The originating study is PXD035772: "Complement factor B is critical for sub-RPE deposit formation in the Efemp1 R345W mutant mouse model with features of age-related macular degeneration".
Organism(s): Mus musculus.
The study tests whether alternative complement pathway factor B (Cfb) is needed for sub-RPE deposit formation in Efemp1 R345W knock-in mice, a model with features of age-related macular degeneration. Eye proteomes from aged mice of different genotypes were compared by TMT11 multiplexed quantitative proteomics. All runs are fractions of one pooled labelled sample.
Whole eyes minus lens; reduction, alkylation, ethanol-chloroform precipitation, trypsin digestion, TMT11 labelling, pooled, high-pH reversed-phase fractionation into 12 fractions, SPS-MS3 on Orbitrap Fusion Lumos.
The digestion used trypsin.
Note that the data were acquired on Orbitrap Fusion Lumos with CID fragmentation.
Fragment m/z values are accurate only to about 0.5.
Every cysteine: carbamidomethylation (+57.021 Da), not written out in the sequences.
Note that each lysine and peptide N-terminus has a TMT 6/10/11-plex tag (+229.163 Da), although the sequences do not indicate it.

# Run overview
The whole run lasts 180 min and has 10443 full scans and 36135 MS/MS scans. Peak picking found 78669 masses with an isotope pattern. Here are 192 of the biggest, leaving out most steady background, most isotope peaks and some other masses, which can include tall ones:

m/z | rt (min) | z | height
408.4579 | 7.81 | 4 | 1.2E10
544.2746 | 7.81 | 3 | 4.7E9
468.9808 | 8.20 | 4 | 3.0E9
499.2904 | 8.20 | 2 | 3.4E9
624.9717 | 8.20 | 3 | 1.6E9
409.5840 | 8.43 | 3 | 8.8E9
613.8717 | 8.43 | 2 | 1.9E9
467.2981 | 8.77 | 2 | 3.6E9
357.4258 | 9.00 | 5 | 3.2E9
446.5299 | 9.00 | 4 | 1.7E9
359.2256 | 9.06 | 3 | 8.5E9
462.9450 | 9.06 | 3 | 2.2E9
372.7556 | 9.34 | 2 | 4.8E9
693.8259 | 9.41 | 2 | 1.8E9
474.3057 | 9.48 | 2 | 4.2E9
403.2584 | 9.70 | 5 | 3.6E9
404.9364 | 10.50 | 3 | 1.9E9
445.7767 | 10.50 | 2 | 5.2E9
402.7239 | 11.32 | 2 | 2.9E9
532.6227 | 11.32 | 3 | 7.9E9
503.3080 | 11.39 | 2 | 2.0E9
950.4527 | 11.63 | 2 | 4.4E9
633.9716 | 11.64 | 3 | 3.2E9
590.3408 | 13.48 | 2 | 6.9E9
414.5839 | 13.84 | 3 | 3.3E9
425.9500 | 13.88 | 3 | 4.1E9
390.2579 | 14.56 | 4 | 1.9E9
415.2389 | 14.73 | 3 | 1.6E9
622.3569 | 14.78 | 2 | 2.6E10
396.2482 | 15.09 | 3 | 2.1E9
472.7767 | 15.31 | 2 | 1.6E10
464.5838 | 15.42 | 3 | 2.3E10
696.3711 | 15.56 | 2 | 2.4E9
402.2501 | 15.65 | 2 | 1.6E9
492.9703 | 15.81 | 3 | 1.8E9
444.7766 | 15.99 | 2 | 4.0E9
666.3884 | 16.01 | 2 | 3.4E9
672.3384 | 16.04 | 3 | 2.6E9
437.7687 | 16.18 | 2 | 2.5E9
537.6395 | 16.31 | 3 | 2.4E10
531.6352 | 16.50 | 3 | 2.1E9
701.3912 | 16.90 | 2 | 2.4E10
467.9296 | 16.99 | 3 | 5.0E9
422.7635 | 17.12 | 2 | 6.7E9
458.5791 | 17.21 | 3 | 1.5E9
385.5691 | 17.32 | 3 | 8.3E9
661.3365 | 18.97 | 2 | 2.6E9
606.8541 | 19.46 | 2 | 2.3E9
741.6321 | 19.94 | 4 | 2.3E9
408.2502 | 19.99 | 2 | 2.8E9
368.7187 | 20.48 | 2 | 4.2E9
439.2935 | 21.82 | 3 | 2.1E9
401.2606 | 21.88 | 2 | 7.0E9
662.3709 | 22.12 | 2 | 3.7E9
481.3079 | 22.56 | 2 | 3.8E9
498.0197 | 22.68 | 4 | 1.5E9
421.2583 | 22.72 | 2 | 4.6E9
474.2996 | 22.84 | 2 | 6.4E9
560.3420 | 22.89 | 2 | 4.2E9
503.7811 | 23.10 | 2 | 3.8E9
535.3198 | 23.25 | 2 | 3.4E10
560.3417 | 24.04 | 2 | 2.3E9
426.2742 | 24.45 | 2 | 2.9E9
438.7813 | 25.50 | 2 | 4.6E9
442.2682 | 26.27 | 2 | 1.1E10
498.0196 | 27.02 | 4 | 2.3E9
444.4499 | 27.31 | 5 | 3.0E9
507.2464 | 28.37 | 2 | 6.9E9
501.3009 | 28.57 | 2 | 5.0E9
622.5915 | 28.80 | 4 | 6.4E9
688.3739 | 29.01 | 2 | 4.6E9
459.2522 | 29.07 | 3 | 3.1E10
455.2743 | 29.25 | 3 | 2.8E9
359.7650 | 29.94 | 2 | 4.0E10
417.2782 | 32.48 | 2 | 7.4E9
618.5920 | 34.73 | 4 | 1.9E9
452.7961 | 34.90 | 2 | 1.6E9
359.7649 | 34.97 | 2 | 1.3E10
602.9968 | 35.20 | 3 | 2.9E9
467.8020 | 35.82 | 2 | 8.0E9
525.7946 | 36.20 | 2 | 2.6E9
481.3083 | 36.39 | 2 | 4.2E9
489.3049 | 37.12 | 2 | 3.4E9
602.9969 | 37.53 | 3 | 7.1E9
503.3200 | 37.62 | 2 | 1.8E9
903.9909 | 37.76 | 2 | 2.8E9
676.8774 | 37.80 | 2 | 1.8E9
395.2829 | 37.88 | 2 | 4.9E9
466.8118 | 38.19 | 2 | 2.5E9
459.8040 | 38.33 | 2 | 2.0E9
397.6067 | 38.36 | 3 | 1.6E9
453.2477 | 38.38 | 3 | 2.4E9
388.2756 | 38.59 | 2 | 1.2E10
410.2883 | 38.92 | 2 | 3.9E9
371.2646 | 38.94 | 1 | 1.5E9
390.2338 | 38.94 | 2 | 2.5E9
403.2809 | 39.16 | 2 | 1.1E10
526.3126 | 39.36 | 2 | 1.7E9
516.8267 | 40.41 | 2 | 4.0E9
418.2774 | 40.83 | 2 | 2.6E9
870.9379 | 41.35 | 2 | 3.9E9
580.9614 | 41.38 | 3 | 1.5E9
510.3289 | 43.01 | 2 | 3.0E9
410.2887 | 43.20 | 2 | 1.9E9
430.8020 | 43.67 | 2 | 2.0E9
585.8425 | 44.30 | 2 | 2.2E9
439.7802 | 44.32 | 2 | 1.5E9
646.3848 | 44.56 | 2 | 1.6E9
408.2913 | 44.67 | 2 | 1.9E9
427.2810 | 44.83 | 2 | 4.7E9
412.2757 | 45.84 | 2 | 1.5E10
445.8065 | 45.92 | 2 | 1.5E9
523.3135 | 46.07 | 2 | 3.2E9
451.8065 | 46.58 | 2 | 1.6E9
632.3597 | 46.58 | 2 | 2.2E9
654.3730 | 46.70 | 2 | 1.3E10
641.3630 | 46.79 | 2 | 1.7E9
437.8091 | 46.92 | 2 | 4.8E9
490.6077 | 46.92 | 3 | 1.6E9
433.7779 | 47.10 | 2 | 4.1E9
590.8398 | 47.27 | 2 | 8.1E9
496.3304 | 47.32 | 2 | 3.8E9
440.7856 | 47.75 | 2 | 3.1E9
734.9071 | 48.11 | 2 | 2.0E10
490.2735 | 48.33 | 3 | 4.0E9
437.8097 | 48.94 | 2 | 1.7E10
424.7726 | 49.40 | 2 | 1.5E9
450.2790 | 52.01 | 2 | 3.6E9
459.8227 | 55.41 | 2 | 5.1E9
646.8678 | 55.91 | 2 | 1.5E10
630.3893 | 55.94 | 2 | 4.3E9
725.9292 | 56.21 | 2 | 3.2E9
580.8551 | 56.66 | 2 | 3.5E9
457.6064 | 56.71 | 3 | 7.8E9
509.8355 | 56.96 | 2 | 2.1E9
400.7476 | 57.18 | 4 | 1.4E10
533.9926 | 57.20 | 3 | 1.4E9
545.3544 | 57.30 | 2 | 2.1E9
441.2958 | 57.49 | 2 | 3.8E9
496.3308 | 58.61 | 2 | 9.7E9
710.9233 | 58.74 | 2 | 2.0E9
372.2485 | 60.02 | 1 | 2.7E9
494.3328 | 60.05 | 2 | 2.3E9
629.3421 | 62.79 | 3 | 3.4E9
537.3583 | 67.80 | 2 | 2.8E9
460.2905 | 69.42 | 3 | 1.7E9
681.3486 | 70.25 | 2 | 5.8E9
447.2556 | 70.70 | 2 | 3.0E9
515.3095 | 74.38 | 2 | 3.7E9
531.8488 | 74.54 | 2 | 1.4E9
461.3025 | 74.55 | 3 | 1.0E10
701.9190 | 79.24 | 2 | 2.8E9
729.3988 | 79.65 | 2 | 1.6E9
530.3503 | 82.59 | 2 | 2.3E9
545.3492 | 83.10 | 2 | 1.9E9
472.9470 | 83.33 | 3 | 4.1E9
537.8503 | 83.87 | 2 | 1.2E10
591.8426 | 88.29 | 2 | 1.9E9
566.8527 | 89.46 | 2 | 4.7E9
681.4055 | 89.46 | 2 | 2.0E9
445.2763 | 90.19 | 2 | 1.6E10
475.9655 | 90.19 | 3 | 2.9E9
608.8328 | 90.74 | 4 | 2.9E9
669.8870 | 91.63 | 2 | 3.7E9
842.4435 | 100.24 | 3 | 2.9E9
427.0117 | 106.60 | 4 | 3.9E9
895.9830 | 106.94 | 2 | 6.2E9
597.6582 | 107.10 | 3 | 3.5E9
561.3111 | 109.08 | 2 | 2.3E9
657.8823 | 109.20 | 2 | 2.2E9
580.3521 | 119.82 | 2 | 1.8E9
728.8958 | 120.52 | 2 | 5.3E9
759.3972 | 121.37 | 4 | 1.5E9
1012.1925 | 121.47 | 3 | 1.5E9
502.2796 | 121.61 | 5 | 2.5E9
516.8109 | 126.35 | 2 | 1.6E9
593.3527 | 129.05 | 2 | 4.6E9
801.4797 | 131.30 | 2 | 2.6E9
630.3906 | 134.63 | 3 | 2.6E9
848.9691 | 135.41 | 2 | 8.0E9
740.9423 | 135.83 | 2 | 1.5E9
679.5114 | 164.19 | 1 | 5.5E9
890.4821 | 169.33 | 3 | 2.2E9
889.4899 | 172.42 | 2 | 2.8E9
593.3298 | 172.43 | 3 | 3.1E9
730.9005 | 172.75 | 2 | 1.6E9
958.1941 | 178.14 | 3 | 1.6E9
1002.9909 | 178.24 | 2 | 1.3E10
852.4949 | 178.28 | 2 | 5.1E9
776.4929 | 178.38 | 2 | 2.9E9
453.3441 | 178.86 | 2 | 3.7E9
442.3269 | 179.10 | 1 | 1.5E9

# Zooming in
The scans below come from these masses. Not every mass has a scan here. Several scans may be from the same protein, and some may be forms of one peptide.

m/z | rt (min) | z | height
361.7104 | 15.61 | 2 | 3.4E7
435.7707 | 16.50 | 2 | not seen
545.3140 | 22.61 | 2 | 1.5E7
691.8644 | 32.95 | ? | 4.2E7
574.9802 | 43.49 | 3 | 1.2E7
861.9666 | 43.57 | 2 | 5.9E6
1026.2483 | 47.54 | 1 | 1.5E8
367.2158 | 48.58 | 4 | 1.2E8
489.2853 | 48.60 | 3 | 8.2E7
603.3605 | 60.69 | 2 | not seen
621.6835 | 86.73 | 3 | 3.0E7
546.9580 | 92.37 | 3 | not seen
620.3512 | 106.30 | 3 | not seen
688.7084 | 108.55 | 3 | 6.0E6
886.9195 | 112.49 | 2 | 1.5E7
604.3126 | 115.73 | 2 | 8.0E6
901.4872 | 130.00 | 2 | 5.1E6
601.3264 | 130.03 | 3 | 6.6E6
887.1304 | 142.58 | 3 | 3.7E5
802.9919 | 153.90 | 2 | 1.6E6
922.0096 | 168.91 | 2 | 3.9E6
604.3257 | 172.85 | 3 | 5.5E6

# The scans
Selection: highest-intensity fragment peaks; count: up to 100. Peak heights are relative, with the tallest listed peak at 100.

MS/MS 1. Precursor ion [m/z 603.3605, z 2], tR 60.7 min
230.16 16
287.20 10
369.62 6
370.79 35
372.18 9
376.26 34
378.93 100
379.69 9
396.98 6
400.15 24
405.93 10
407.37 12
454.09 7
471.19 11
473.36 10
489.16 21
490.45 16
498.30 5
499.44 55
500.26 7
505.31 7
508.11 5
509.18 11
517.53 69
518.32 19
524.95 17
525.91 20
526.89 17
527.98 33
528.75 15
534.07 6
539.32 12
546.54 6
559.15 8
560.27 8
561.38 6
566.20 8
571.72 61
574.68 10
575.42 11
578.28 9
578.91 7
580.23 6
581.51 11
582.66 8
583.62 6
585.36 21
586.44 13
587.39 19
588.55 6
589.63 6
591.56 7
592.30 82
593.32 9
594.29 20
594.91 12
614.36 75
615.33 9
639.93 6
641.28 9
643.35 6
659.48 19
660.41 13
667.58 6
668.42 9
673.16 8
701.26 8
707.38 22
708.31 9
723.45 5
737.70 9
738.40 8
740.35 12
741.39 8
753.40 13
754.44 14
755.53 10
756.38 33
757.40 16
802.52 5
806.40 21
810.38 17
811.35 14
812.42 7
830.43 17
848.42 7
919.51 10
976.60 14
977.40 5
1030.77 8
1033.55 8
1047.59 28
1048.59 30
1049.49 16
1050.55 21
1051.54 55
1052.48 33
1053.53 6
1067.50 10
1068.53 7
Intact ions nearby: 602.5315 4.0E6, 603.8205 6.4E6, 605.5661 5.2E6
Possible peptides:
  GLVDSEK: 0.99
Explained peaks: {"b1": 287.20, "a2": 372.18, "y1": 376.26, "b2": 400.15, "b3": 499.44, "b3 13C": 500.26, "y2": 505.31, "y3": 592.30, "y3 13C": 593.32, "p-18^2": 594.29, "b4": 614.36, "b4 13C": 615.33, "b5": 701.26, "y4": 707.38, "y4 13C": 708.31, "a6": 802.52, "y5": 806.40, "b6": 830.43, "y6": 919.51}

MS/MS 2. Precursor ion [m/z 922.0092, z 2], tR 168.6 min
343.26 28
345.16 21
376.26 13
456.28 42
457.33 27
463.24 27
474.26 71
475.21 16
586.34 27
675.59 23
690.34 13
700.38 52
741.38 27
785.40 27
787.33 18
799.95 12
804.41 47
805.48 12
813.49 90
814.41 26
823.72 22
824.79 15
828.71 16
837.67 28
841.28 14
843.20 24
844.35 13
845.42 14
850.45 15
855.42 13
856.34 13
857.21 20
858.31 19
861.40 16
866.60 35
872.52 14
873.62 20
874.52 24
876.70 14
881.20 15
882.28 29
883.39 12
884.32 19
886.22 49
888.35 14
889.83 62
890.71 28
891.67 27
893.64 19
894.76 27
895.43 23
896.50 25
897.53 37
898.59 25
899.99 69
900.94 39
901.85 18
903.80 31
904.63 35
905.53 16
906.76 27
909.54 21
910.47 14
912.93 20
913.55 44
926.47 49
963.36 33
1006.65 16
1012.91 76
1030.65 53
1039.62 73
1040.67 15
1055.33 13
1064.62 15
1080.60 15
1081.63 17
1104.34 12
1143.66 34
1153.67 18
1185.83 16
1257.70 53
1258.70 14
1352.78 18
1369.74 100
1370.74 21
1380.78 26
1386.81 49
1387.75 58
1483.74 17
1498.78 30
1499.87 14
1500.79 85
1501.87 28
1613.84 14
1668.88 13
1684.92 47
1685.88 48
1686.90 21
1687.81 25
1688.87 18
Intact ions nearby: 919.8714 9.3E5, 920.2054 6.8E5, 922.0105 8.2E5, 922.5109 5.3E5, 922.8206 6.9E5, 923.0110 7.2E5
Possible peptides:
  INENLIINTDELGR: 0.99
Explained peaks: {"b1": 343.26, "y3": 345.16, "y4-18": 456.28, "b2": 457.33, "y4": 474.26, "y4 13C": 475.21, "b3": 586.34, "y6": 690.34, "b4": 700.38, "a5": 785.40, "y7-17": 787.33, "y7": 804.41, "y7 13C": 805.48, "b5": 813.49, "b5 13C": 814.41, "b6-17": 909.54, "b6-17 13C": 910.47, "p-18^2": 912.93, "b6": 926.47, "y9": 1030.65, "b7": 1039.62, "b7 13C": 1040.67, "y10": 1143.66, "b8": 1153.67, "y11": 1257.70, "y11 13C": 1258.70, "b10-17": 1352.78, "b10": 1369.74, "b10 13C": 1370.74, "y12": 1386.81, "y13-17": 1483.74, "b11": 1498.78, "b11 13C": 1499.87, "y13": 1500.79, "y13 13C": 1501.87, "b13": 1668.88}

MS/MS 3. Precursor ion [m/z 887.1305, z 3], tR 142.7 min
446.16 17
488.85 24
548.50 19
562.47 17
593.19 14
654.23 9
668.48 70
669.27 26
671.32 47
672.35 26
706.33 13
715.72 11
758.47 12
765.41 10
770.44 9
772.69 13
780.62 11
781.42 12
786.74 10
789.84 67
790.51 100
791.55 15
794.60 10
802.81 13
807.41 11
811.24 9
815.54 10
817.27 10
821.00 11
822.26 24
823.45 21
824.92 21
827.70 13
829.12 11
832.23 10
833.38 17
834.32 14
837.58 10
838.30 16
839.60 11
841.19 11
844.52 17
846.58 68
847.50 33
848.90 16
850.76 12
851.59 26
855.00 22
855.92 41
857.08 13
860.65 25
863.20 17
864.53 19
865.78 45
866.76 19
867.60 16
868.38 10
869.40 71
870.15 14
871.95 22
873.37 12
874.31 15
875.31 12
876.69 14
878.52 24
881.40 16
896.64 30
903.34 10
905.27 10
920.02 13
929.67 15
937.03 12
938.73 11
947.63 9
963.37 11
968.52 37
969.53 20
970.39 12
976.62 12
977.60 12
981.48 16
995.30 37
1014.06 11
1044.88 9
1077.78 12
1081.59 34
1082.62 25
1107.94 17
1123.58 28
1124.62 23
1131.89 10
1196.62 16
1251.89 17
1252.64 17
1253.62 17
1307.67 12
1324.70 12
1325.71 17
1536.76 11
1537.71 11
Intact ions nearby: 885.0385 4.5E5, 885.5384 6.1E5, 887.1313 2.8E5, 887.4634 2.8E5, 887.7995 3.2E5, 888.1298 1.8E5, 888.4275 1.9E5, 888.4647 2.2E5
Possible peptides:
  KMEEFPDQDISPLPQPSSR: 0.99
Explained peaks: {"y4": 446.16, "b4^2": 488.85, "b5^2": 562.47, "b7^2": 668.48, "y6": 671.32, "y6 13C": 672.35, "b9^2": 789.84, "b10^2": 846.58, "b12^2": 938.73, "y9": 968.52, "y9 13C": 969.53, "b4": 976.62, "b13^2": 995.30, "y10": 1081.59, "y10 13C": 1082.62, "b5": 1123.58, "b5 13C": 1124.62, "y11": 1196.62, "a7 or y12-17": 1307.67, "y12": 1324.70, "y14": 1536.76, "y14 13C": 1537.71}

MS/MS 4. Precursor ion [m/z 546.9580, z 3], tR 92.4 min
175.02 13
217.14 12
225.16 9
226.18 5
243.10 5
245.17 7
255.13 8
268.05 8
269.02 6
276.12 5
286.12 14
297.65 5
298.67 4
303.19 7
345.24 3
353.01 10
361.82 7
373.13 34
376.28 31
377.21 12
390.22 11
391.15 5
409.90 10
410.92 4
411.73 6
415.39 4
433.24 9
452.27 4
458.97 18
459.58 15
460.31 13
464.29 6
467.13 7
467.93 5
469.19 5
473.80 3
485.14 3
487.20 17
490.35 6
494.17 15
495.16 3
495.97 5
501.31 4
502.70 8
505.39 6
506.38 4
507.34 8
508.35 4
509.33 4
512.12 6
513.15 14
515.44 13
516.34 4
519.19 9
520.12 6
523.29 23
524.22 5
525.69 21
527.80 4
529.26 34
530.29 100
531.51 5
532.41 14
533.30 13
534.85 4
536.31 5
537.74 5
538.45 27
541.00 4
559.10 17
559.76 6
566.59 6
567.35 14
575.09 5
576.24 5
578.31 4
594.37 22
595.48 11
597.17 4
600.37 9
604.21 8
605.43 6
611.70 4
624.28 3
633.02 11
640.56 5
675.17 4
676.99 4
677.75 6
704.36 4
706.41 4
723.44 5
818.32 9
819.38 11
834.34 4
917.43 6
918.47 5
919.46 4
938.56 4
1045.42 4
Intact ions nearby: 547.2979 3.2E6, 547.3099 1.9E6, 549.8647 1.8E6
Possible peptides:
  NMEVDVQAM(ox)K: 0.90
Explained peaks: {"y1": 376.28, "b5^2": 409.90, "b6^2": 459.58, "y2": 523.29, "y2 13C": 524.22, "b8^2": 559.10, "y3": 594.37, "y3 13C": 595.48, "b3": 604.21, "b5": 818.32, "b6": 917.43, "b7": 1045.42}

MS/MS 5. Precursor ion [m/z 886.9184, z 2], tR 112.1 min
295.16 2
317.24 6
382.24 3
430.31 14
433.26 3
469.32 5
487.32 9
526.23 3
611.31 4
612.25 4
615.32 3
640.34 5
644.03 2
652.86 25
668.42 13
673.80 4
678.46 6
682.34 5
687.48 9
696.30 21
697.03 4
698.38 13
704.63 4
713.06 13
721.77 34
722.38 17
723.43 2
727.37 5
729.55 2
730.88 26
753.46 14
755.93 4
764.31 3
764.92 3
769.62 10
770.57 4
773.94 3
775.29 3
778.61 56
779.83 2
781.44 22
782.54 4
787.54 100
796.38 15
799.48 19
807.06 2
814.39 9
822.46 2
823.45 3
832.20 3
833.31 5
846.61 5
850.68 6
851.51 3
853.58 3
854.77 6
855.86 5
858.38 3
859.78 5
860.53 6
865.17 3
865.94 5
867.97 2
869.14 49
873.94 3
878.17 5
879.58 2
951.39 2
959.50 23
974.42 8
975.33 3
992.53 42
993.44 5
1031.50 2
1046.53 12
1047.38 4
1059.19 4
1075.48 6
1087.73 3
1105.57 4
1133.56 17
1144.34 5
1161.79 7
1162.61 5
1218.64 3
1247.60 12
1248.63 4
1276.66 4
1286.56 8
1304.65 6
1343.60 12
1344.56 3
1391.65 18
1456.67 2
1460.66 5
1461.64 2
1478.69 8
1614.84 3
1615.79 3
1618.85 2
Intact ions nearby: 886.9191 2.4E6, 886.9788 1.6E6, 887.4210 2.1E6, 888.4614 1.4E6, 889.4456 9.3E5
Possible peptides:
  SLGPNTCSSNGSSLY: 0.99
Explained peaks: {"y2": 295.16, "b1": 317.24, "y3": 382.24, "b2": 430.31, "b3": 487.32, "y5": 526.23, "y6": 640.34, "b5": 698.38, "y7": 727.37, "b6-18": 781.44, "y8-18": 796.38, "b6": 799.48, "y8": 814.39, "b7": 959.50, "y9": 974.42, "y9 13C": 975.33, "b8": 1046.53, "b8 13C": 1047.38, "y10": 1075.48, "a9": 1105.57, "b9": 1133.56, "b10": 1247.60, "b10 13C": 1248.63, "a11": 1276.66, "b11": 1304.65, "y13": 1343.60, "y13 13C": 1344.56, "b12": 1391.65, "y14": 1456.67, "b13-18": 1460.66, "b13": 1478.69}

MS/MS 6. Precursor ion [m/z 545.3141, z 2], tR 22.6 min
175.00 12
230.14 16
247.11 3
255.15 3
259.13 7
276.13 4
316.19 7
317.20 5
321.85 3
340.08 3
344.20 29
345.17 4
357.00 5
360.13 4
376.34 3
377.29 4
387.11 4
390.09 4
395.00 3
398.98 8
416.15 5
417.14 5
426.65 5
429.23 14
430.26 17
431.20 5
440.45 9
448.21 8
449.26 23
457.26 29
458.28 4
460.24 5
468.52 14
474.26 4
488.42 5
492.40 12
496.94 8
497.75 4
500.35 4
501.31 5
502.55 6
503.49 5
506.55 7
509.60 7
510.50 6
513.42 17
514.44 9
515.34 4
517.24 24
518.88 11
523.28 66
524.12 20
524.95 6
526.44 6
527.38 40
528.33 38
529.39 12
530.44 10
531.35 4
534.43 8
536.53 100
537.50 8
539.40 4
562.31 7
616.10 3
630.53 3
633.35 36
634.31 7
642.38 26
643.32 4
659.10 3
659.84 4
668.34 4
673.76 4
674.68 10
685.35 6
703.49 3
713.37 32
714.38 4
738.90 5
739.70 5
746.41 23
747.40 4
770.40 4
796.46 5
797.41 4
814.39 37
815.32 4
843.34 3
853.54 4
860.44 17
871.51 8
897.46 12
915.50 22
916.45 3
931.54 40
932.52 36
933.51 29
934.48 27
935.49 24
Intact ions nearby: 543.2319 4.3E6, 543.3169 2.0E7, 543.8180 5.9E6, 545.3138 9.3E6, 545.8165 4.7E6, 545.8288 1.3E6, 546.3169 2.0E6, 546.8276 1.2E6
Possible peptides:
  NIANATTR: 0.99
Explained peaks: {"y1": 175.00, "y2-17": 259.13, "y2": 276.13, "a1": 316.19, "b1": 344.20, "y3-17": 360.13, "y3": 377.29, "a2": 429.23, "y4-18": 430.26, "y4": 448.21, "b2": 457.26, "b2 13C": 458.28, "a3": 500.35, "p-18^2": 536.53, "y5": 562.31, "y6": 633.35, "y6 13C": 634.31, "b4": 642.38, "b4 13C": 643.32, "b5": 713.37, "b5 13C": 714.38, "y7": 746.41, "y7 13C": 747.40, "b6-18": 796.46, "b6": 814.39, "b6 13C": 815.32, "b7-18": 897.46, "b7": 915.50, "b7 13C": 916.45}

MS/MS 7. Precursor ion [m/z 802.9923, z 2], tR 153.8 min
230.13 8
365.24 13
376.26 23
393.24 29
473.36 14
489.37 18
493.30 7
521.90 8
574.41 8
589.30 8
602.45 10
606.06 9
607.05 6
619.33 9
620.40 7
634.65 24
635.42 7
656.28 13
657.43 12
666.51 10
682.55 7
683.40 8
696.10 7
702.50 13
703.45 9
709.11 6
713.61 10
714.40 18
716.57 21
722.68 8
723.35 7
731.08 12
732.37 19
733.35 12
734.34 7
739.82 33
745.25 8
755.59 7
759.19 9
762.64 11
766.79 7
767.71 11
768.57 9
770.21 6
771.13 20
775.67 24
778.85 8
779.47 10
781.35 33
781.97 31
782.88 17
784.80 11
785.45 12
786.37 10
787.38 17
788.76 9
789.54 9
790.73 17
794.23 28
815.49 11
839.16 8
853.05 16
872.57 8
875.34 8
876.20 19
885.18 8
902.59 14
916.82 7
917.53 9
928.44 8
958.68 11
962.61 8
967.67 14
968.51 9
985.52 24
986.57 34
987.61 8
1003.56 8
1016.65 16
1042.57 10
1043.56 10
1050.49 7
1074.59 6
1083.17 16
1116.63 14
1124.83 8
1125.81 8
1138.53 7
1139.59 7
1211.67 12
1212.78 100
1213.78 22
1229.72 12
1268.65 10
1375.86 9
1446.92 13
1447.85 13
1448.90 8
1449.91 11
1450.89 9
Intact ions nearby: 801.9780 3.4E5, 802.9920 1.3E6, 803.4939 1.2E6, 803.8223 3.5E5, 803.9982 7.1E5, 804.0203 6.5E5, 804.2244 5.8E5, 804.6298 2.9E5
Possible peptides:
  YPVNSVNILK: 0.99
Explained peaks: {"a1": 365.24, "y1": 376.26, "b1": 393.24, "y2": 489.37, "b3": 589.30, "y3": 602.45, "b4": 703.45, "y4": 716.57, "p-18^2": 794.23, "y5": 815.49, "b6-17": 872.57, "y6": 902.59, "b7-18": 985.52, "b7-17": 986.57, "b7-17 13C": 987.61, "b7": 1003.56, "y7": 1016.65, "b8": 1116.63, "b9-18": 1211.67, "y9": 1212.78, "y9 13C": 1213.78, "b9": 1229.72}

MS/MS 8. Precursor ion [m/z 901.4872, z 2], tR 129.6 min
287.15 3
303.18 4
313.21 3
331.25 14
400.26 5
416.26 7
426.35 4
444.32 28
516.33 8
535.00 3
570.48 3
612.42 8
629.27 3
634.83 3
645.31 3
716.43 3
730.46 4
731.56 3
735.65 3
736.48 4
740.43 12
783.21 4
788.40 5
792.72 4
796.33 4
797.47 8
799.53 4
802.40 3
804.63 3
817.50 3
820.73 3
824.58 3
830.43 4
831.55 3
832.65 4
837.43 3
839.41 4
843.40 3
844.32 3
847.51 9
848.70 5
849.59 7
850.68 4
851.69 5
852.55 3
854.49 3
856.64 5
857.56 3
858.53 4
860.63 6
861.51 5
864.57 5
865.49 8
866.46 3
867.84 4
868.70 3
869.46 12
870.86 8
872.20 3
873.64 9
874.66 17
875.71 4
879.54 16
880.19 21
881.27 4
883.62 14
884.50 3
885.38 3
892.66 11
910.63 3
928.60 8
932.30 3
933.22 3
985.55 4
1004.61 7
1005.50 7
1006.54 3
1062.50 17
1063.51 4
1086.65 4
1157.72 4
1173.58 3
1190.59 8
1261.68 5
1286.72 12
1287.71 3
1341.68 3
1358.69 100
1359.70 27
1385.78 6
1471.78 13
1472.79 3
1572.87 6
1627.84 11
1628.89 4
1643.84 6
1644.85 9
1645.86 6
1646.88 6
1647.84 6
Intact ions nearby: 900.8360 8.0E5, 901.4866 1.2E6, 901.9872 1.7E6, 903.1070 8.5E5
Possible peptides:
  TLPAQGMGTAEVLER: 0.99
Explained peaks: {"y2-17": 287.15, "a1": 303.18, "b1": 331.25, "a2": 416.26, "b2-18": 426.35, "b2": 444.32, "y4": 516.33, "b4": 612.42, "y5": 645.31, "y6": 716.43, "b5": 740.43, "b6": 797.47, "y7-18": 799.53, "y7": 817.50, "y8": 874.66, "y8 13C": 875.71, "p-18^2": 892.66, "b7": 928.60, "b8": 985.55, "y10": 1062.50, "y10 13C": 1063.51, "b9": 1086.65, "b10": 1157.72, "y11-17": 1173.58, "y11": 1190.59, "y12": 1261.68, "b11": 1286.72, "b11 13C": 1287.71, "y13-17": 1341.68, "y13": 1358.69, "y13 13C": 1359.70, "b12": 1385.78, "y14": 1471.78, "y14 13C": 1472.79, "b14": 1627.84, "b14 13C": 1628.89}

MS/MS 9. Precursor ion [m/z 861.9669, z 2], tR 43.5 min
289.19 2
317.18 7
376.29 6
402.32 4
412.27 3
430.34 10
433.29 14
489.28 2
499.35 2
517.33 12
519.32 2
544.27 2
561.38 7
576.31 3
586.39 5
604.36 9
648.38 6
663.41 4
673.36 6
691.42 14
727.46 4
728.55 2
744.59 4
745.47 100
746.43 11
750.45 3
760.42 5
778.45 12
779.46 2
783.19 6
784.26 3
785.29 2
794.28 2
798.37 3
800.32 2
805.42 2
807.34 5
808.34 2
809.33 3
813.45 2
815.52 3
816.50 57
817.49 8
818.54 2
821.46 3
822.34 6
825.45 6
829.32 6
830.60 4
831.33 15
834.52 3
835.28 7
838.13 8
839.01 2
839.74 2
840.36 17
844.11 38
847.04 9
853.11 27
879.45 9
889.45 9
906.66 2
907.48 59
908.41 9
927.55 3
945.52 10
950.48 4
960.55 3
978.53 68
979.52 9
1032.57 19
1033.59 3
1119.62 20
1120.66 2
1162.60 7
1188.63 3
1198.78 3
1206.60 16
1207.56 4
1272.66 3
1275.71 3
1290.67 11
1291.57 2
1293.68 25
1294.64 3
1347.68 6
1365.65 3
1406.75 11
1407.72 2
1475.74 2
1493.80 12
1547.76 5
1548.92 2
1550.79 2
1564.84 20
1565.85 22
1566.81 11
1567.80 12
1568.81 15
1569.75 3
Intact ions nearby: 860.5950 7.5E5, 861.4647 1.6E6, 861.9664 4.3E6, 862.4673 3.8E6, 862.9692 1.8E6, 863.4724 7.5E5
Possible peptides:
  SLSSSSEAPSQGK: 0.99
Explained peaks: {"a1": 289.19, "b1": 317.18, "y1": 376.29, "a2": 402.32, "b2-18": 412.27, "b2": 430.34, "y2": 433.29, "a3": 489.28, "b3-18": 499.35, "b3": 517.33, "y3-17": 544.27, "y3": 561.38, "a4": 576.31, "b4-18": 586.39, "b4": 604.36, "y4": 648.38, "a5": 663.41, "b5-18": 673.36, "b5": 691.42, "y5-18": 727.46, "y5-18 13C": 728.55, "y5": 745.47, "y5 13C": 746.43, "a6": 750.45, "b6-18": 760.42, "b6": 778.45, "b6 13C": 779.46, "y6": 816.50, "y6 13C": 817.49, "p-18^2": 853.11, "a7": 879.45, "b7-18": 889.45, "b7": 907.48, "b7 13C": 908.41, "y7-18": 927.55, "y7": 945.52, "a8": 950.48, "b8-18": 960.55, "b8": 978.53, "b8 13C": 979.52, "y8": 1032.57, "y8 13C": 1033.59, "y9": 1119.62, "y9 13C": 1120.66, "b10": 1162.60, "y10-18": 1188.63, "y10": 1206.60, "y10 13C": 1207.56, "b11-18": 1272.66, "y11-18": 1275.71, "b11": 1290.67, "b11 13C": 1291.57, "y11": 1293.68, "y11 13C": 1294.64, "b12": 1347.68, "y12": 1406.75, "y12 13C": 1407.72}

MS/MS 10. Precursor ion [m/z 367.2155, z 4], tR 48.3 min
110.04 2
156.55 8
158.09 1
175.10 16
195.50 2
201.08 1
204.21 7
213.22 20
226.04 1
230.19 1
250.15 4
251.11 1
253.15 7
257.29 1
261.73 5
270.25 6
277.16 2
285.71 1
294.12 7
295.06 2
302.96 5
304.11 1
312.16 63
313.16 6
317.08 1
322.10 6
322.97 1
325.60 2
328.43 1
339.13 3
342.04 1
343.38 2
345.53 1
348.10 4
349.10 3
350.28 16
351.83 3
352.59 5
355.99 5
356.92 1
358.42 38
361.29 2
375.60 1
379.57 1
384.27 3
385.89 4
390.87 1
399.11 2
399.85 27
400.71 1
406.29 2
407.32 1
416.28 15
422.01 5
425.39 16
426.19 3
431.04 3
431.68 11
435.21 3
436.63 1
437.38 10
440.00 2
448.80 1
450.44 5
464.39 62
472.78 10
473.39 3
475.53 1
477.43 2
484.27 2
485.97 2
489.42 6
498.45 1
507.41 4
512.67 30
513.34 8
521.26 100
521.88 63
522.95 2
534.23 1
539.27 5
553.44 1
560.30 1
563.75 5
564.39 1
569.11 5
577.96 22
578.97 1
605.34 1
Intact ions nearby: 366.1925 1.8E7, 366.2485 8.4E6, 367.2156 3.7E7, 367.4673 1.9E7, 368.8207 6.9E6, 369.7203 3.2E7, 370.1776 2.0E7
Possible peptides:
  LRAEVENLHR: 0.99
Explained peaks: {"H immonium": 110.04, "y2^2": 156.55, "y1": 175.10, "y3^2": 213.22, "y2": 312.16, "b1": 343.38, "b4^2": 350.28, "b5^2": 399.85, "y3": 425.39, "y3 13C": 426.19, "b9^3": 431.68, "b6^2": 464.39, "b7^2 or y4-18": 521.26, "y4": 539.27, "b8^2": 577.96}

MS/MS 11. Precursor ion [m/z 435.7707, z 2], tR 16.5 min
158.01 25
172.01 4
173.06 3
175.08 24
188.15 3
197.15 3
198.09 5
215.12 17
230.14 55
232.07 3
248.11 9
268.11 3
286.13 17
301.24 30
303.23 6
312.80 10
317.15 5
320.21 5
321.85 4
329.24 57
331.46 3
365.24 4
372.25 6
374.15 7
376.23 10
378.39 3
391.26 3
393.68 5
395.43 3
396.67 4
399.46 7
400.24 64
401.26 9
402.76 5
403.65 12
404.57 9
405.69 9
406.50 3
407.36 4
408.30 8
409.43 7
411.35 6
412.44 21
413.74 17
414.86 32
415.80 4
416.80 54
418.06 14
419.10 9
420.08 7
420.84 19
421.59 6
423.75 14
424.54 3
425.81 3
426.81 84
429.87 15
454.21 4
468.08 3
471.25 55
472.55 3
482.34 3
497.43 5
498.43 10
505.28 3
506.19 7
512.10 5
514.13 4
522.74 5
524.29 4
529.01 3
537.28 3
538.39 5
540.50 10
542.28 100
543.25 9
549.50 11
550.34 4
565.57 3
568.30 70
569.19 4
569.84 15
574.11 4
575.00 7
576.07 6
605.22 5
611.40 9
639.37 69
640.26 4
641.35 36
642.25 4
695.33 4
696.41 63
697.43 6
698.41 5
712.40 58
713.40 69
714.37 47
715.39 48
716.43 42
Possible peptides:
  VAPAAGR: 0.98
Explained peaks: {"y1": 175.08, "y2-17": 215.12, "y2": 232.07, "y3-17": 286.13, "a1": 301.24, "y3": 303.23, "b1": 329.24, "a2": 372.25, "y4": 374.15, "b2": 400.24, "b2 13C": 401.26, "p-18^2": 426.81, "y5-17": 454.21, "y5": 471.25, "y6": 542.28, "y6 13C": 543.25, "b4": 568.30, "b4 13C": 569.19, "a5": 611.40, "b5": 639.37, "b5 13C": 640.26, "b6": 696.41, "b6 13C": 697.43}

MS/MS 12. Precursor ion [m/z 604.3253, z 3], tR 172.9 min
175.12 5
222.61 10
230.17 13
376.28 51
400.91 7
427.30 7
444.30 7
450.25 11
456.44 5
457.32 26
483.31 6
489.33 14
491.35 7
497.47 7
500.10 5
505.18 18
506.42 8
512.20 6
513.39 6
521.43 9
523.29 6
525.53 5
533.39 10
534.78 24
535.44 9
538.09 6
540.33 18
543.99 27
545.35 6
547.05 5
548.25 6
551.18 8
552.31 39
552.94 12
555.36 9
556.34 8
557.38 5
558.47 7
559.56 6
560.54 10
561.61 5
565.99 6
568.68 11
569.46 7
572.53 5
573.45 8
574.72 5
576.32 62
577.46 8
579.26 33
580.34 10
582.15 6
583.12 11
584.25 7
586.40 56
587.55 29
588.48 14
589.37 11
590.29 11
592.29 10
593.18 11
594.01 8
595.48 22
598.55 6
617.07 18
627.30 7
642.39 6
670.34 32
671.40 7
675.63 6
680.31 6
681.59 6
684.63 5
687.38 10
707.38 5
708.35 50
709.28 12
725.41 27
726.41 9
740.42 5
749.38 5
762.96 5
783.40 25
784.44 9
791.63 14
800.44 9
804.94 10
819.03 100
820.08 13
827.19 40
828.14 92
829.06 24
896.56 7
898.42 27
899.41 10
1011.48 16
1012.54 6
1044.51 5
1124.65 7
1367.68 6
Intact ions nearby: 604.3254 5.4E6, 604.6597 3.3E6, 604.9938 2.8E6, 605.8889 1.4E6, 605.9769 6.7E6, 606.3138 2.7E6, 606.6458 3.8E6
Possible peptides:
  GYEEW(kyn)LLNEIRR: 0.90
Explained peaks: {"y1": 175.12, "y3^2": 222.61, "y6^2": 400.91, "y3-17": 427.30, "y3": 444.30, "b2": 450.25, "y7^2": 457.32, "a3": 551.18, "y8^2": 552.31, "y4-18": 555.36, "y4": 573.45, "b3": 579.26, "b3 13C": 580.34, "y9^2": 617.07, "y5-17": 670.34, "y5-17 13C": 671.40, "y10^2": 681.59, "y5": 687.38, "b4": 708.35, "b4 13C": 709.28, "y11^2": 762.96, "y6-17": 783.40, "y6-17 13C": 784.44, "y6": 800.44, "b11^2": 819.03, "b5": 898.42, "b5 13C": 899.41, "b6": 1011.48, "b6 13C": 1012.54, "b7": 1124.65, "b9": 1367.68}

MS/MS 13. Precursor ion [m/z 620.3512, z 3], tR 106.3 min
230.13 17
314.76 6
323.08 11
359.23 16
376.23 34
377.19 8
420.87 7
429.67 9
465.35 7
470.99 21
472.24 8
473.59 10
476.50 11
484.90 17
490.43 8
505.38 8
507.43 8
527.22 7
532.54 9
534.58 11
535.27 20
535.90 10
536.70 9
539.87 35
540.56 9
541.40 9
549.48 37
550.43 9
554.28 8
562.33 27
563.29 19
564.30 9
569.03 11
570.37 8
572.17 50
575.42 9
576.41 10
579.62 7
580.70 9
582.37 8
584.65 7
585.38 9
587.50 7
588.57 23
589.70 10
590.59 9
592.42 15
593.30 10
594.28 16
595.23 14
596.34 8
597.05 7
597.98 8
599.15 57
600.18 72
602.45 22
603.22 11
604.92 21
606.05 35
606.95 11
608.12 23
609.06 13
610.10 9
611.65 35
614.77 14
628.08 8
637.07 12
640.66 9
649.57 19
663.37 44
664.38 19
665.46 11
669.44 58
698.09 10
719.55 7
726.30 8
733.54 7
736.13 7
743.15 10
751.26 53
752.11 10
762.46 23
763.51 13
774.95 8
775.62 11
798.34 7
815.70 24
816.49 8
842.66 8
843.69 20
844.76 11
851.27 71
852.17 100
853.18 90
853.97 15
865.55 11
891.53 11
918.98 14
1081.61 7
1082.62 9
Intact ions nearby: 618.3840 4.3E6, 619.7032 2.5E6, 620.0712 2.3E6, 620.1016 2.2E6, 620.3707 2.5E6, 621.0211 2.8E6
Possible peptides:
  ELRPNEEVTWK: 0.99
Explained peaks: {"b3^2": 314.76, "b1": 359.23, "y1": 376.23, "y1 13C": 377.19, "b2": 472.24, "b6^2": 484.90, "b7^2": 549.48, "y2": 562.33, "b8^2": 599.15, "b9^2": 649.57, "y3": 663.37, "y3 13C": 664.38, "b10-18^2": 733.54, "y10^2": 751.26, "y4": 762.46, "y4 13C": 763.51, "y5": 891.53}

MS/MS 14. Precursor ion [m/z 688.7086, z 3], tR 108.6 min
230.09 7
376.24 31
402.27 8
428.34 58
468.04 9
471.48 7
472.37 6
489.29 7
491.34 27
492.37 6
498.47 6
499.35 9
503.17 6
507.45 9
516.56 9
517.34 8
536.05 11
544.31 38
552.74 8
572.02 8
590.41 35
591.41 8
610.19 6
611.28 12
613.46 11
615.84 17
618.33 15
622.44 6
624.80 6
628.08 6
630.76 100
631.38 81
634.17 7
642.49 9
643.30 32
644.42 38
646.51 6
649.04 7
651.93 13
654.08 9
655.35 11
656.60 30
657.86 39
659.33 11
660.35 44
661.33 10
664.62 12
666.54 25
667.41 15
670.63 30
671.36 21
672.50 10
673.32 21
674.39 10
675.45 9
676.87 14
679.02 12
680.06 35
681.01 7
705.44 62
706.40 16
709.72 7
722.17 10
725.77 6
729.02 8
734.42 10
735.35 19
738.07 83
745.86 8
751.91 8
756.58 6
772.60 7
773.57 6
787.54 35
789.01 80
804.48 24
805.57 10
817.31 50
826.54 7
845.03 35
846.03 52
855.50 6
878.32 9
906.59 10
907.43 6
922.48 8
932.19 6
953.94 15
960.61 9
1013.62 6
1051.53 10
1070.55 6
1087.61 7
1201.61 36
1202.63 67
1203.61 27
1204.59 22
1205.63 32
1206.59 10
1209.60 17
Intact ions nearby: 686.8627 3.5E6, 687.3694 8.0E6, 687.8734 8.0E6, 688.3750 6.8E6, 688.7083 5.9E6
Possible peptides:
  RSPVADSAGW(kyn)VDVDK: 0.90
Explained peaks: {"y1": 376.24, "b6^2": 428.34, "y2": 491.34, "y2 13C": 492.37, "b8^2": 507.45, "b9^2": 536.05, "y3": 590.41, "y3 13C": 591.41, "b10^2": 630.76, "b11-18^2": 671.36, "y4": 705.44, "y4 13C": 706.40, "b12-18^2": 729.02, "b12^2": 738.07, "b13^2": 787.54, "y5": 804.48, "y5 13C": 805.57, "b14^2": 845.03, "b6": 855.50, "b8": 1013.62, "y7": 1051.53, "b9": 1070.55, "y9": 1209.60}

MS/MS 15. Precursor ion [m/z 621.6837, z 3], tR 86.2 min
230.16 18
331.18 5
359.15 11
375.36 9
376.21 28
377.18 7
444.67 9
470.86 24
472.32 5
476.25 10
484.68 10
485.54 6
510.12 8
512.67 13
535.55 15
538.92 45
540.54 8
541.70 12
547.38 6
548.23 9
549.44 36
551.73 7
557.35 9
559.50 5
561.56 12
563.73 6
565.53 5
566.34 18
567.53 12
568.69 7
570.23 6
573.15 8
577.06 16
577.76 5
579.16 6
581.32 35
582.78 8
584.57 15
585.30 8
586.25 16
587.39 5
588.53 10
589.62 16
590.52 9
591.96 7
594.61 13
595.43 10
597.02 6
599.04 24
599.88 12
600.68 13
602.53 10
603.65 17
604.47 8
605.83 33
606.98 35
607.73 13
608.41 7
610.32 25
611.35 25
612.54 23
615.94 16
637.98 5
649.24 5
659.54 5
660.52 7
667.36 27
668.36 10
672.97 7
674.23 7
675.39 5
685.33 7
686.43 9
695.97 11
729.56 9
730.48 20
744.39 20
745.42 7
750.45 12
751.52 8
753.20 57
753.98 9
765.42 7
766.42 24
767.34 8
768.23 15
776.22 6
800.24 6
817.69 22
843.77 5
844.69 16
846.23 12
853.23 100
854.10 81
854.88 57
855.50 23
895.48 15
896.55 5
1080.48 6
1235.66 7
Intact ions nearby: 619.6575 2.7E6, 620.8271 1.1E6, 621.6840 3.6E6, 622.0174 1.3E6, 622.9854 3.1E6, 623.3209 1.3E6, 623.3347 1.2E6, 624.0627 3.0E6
Against scan 13, the neutral mass is about 4.00 Da heavier. Shared peaks include scan 13's b1, b2, b6^2, b7^2, b8^2 and y1. Shifted by that mass, divided by the ion's charge: that scan's y2 to 566.34, y3 to 667.36, y4 to 766.42, y5 to 895.48, y10^2 to 753.20.
Possible peptides:
  ELRPNEEVTW(kyn)K: 0.90
Explained peaks: {"a1": 331.18, "b1": 359.15, "y1": 376.21, "y1 13C": 377.18, "b2": 472.32, "b6^2": 484.68, "y6^2": 512.67, "y2-18": 548.23, "b7^2": 549.44, "y2": 566.34, "b8^2": 599.04, "b3-18": 610.32, "b3-17": 611.35, "p-18^3": 615.94, "y3": 667.36, "y3 13C": 668.36, "y10^2": 753.20, "y4": 766.42, "y4 13C": 767.34, "y5": 895.48, "y5 13C": 896.55, "y8": 1235.66}

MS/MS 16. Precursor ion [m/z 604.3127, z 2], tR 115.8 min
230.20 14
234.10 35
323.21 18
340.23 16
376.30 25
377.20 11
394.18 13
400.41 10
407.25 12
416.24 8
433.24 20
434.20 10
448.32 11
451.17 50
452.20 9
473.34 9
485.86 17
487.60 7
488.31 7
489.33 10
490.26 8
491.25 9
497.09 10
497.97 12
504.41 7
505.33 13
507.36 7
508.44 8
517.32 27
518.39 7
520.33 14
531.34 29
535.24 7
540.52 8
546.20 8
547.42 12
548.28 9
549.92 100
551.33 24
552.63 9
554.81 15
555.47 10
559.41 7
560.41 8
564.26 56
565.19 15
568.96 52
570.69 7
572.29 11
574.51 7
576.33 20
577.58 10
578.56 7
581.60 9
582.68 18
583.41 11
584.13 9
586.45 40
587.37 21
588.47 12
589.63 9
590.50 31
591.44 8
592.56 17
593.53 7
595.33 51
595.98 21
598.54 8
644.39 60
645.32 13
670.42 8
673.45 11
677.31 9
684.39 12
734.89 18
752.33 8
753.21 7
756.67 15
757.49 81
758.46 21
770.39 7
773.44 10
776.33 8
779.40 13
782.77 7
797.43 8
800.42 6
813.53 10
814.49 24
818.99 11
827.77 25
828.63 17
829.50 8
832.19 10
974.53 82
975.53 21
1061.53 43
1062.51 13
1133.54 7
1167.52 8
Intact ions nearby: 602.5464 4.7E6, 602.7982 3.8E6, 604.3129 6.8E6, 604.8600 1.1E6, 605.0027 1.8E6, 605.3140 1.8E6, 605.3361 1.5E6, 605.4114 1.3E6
Possible peptides:
  VN(deam)SILGCSQ: 0.95
Explained peaks: {"y2": 234.10, "y3": 394.18, "a2": 416.24, "y4": 451.17, "y4 13C": 452.20, "b3": 531.34, "y5-18": 546.20, "y5": 564.26, "y5 13C": 565.19, "p-18^2": 595.33, "b4": 644.39, "b4 13C": 645.32, "y6": 677.31, "b5": 757.49, "b5 13C": 758.46, "b6-17": 797.43, "b6": 814.49, "b7": 974.53, "b7 13C": 975.53, "b8": 1061.53, "b8 13C": 1062.51}

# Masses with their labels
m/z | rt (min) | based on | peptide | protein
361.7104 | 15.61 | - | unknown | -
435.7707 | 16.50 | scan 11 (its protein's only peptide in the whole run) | VAPAAGR | Sh3pxd2b (rests on one peptide)
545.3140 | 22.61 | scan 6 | NIANATTR | Hadh
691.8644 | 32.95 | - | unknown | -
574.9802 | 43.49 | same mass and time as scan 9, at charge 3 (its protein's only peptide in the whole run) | SLSSSSEAPSQGK | Eci2 (or a close relative) (rests on one peptide)
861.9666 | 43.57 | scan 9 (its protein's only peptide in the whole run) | SLSSSSEAPSQGK | Eci2 (or a close relative) (rests on one peptide)
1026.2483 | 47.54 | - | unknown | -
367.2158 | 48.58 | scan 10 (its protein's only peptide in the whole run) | LRAEVENLHR | Mog (rests on one peptide)
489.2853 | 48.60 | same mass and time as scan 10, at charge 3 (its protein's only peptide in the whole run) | LRAEVENLHR | Mog (rests on one peptide)
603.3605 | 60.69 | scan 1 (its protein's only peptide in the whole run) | GLVDSEK | Casq1 (rests on one peptide)
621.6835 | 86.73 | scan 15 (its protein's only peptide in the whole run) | ELRPNEEVTW(kyn)K | Ndufb1 (rests on one peptide)
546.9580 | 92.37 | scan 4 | NMEVDVQAM(ox)K | Sgpl1
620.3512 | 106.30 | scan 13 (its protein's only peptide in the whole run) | ELRPNEEVTWK | Ndufb1 (rests on one peptide)
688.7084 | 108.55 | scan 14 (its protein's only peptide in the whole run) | RSPVADSAGW(kyn)VDVDK | Sqor (rests on one peptide)
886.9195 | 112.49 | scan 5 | SLGPNTCSSNGSSLY | Hpx
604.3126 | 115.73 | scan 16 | VN(deam)SILGCSQ | Hpx
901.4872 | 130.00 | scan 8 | TLPAQGMGTAEVLER | Sgpl1
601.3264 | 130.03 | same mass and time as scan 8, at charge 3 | TLPAQGMGTAEVLER | Sgpl1
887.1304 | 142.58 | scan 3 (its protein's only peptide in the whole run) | KMEEFPDQDISPLPQPSSR | Nfatc2ip (rests on one peptide)
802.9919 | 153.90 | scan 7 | YPVNSVNILK | Tcp1
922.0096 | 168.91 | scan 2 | INENLIINTDELGR | Tcp1
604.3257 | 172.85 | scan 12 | GYEEW(kyn)LLNEIRR | Actn2 (or a close relative)

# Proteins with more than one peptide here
- Scans 2 and 7: 2 peptides of T-complex protein 1 subunit alpha (Tcp1, P11983). These scans cover residues 132-145 and 190-199 of its 556 residues.
- Scans 4 and 8: 2 peptides of Sphingosine-1-phosphate lyase 1 (Sgpl1, Q8R0X7). These scans cover residues 115-129 and 264-273 of its 568 residues.
- Scans 5 and 16: 2 peptides of Hemopexin (Hpx, Q91X72). These scans cover residues 410-424 and 452-460 of its 460 residues.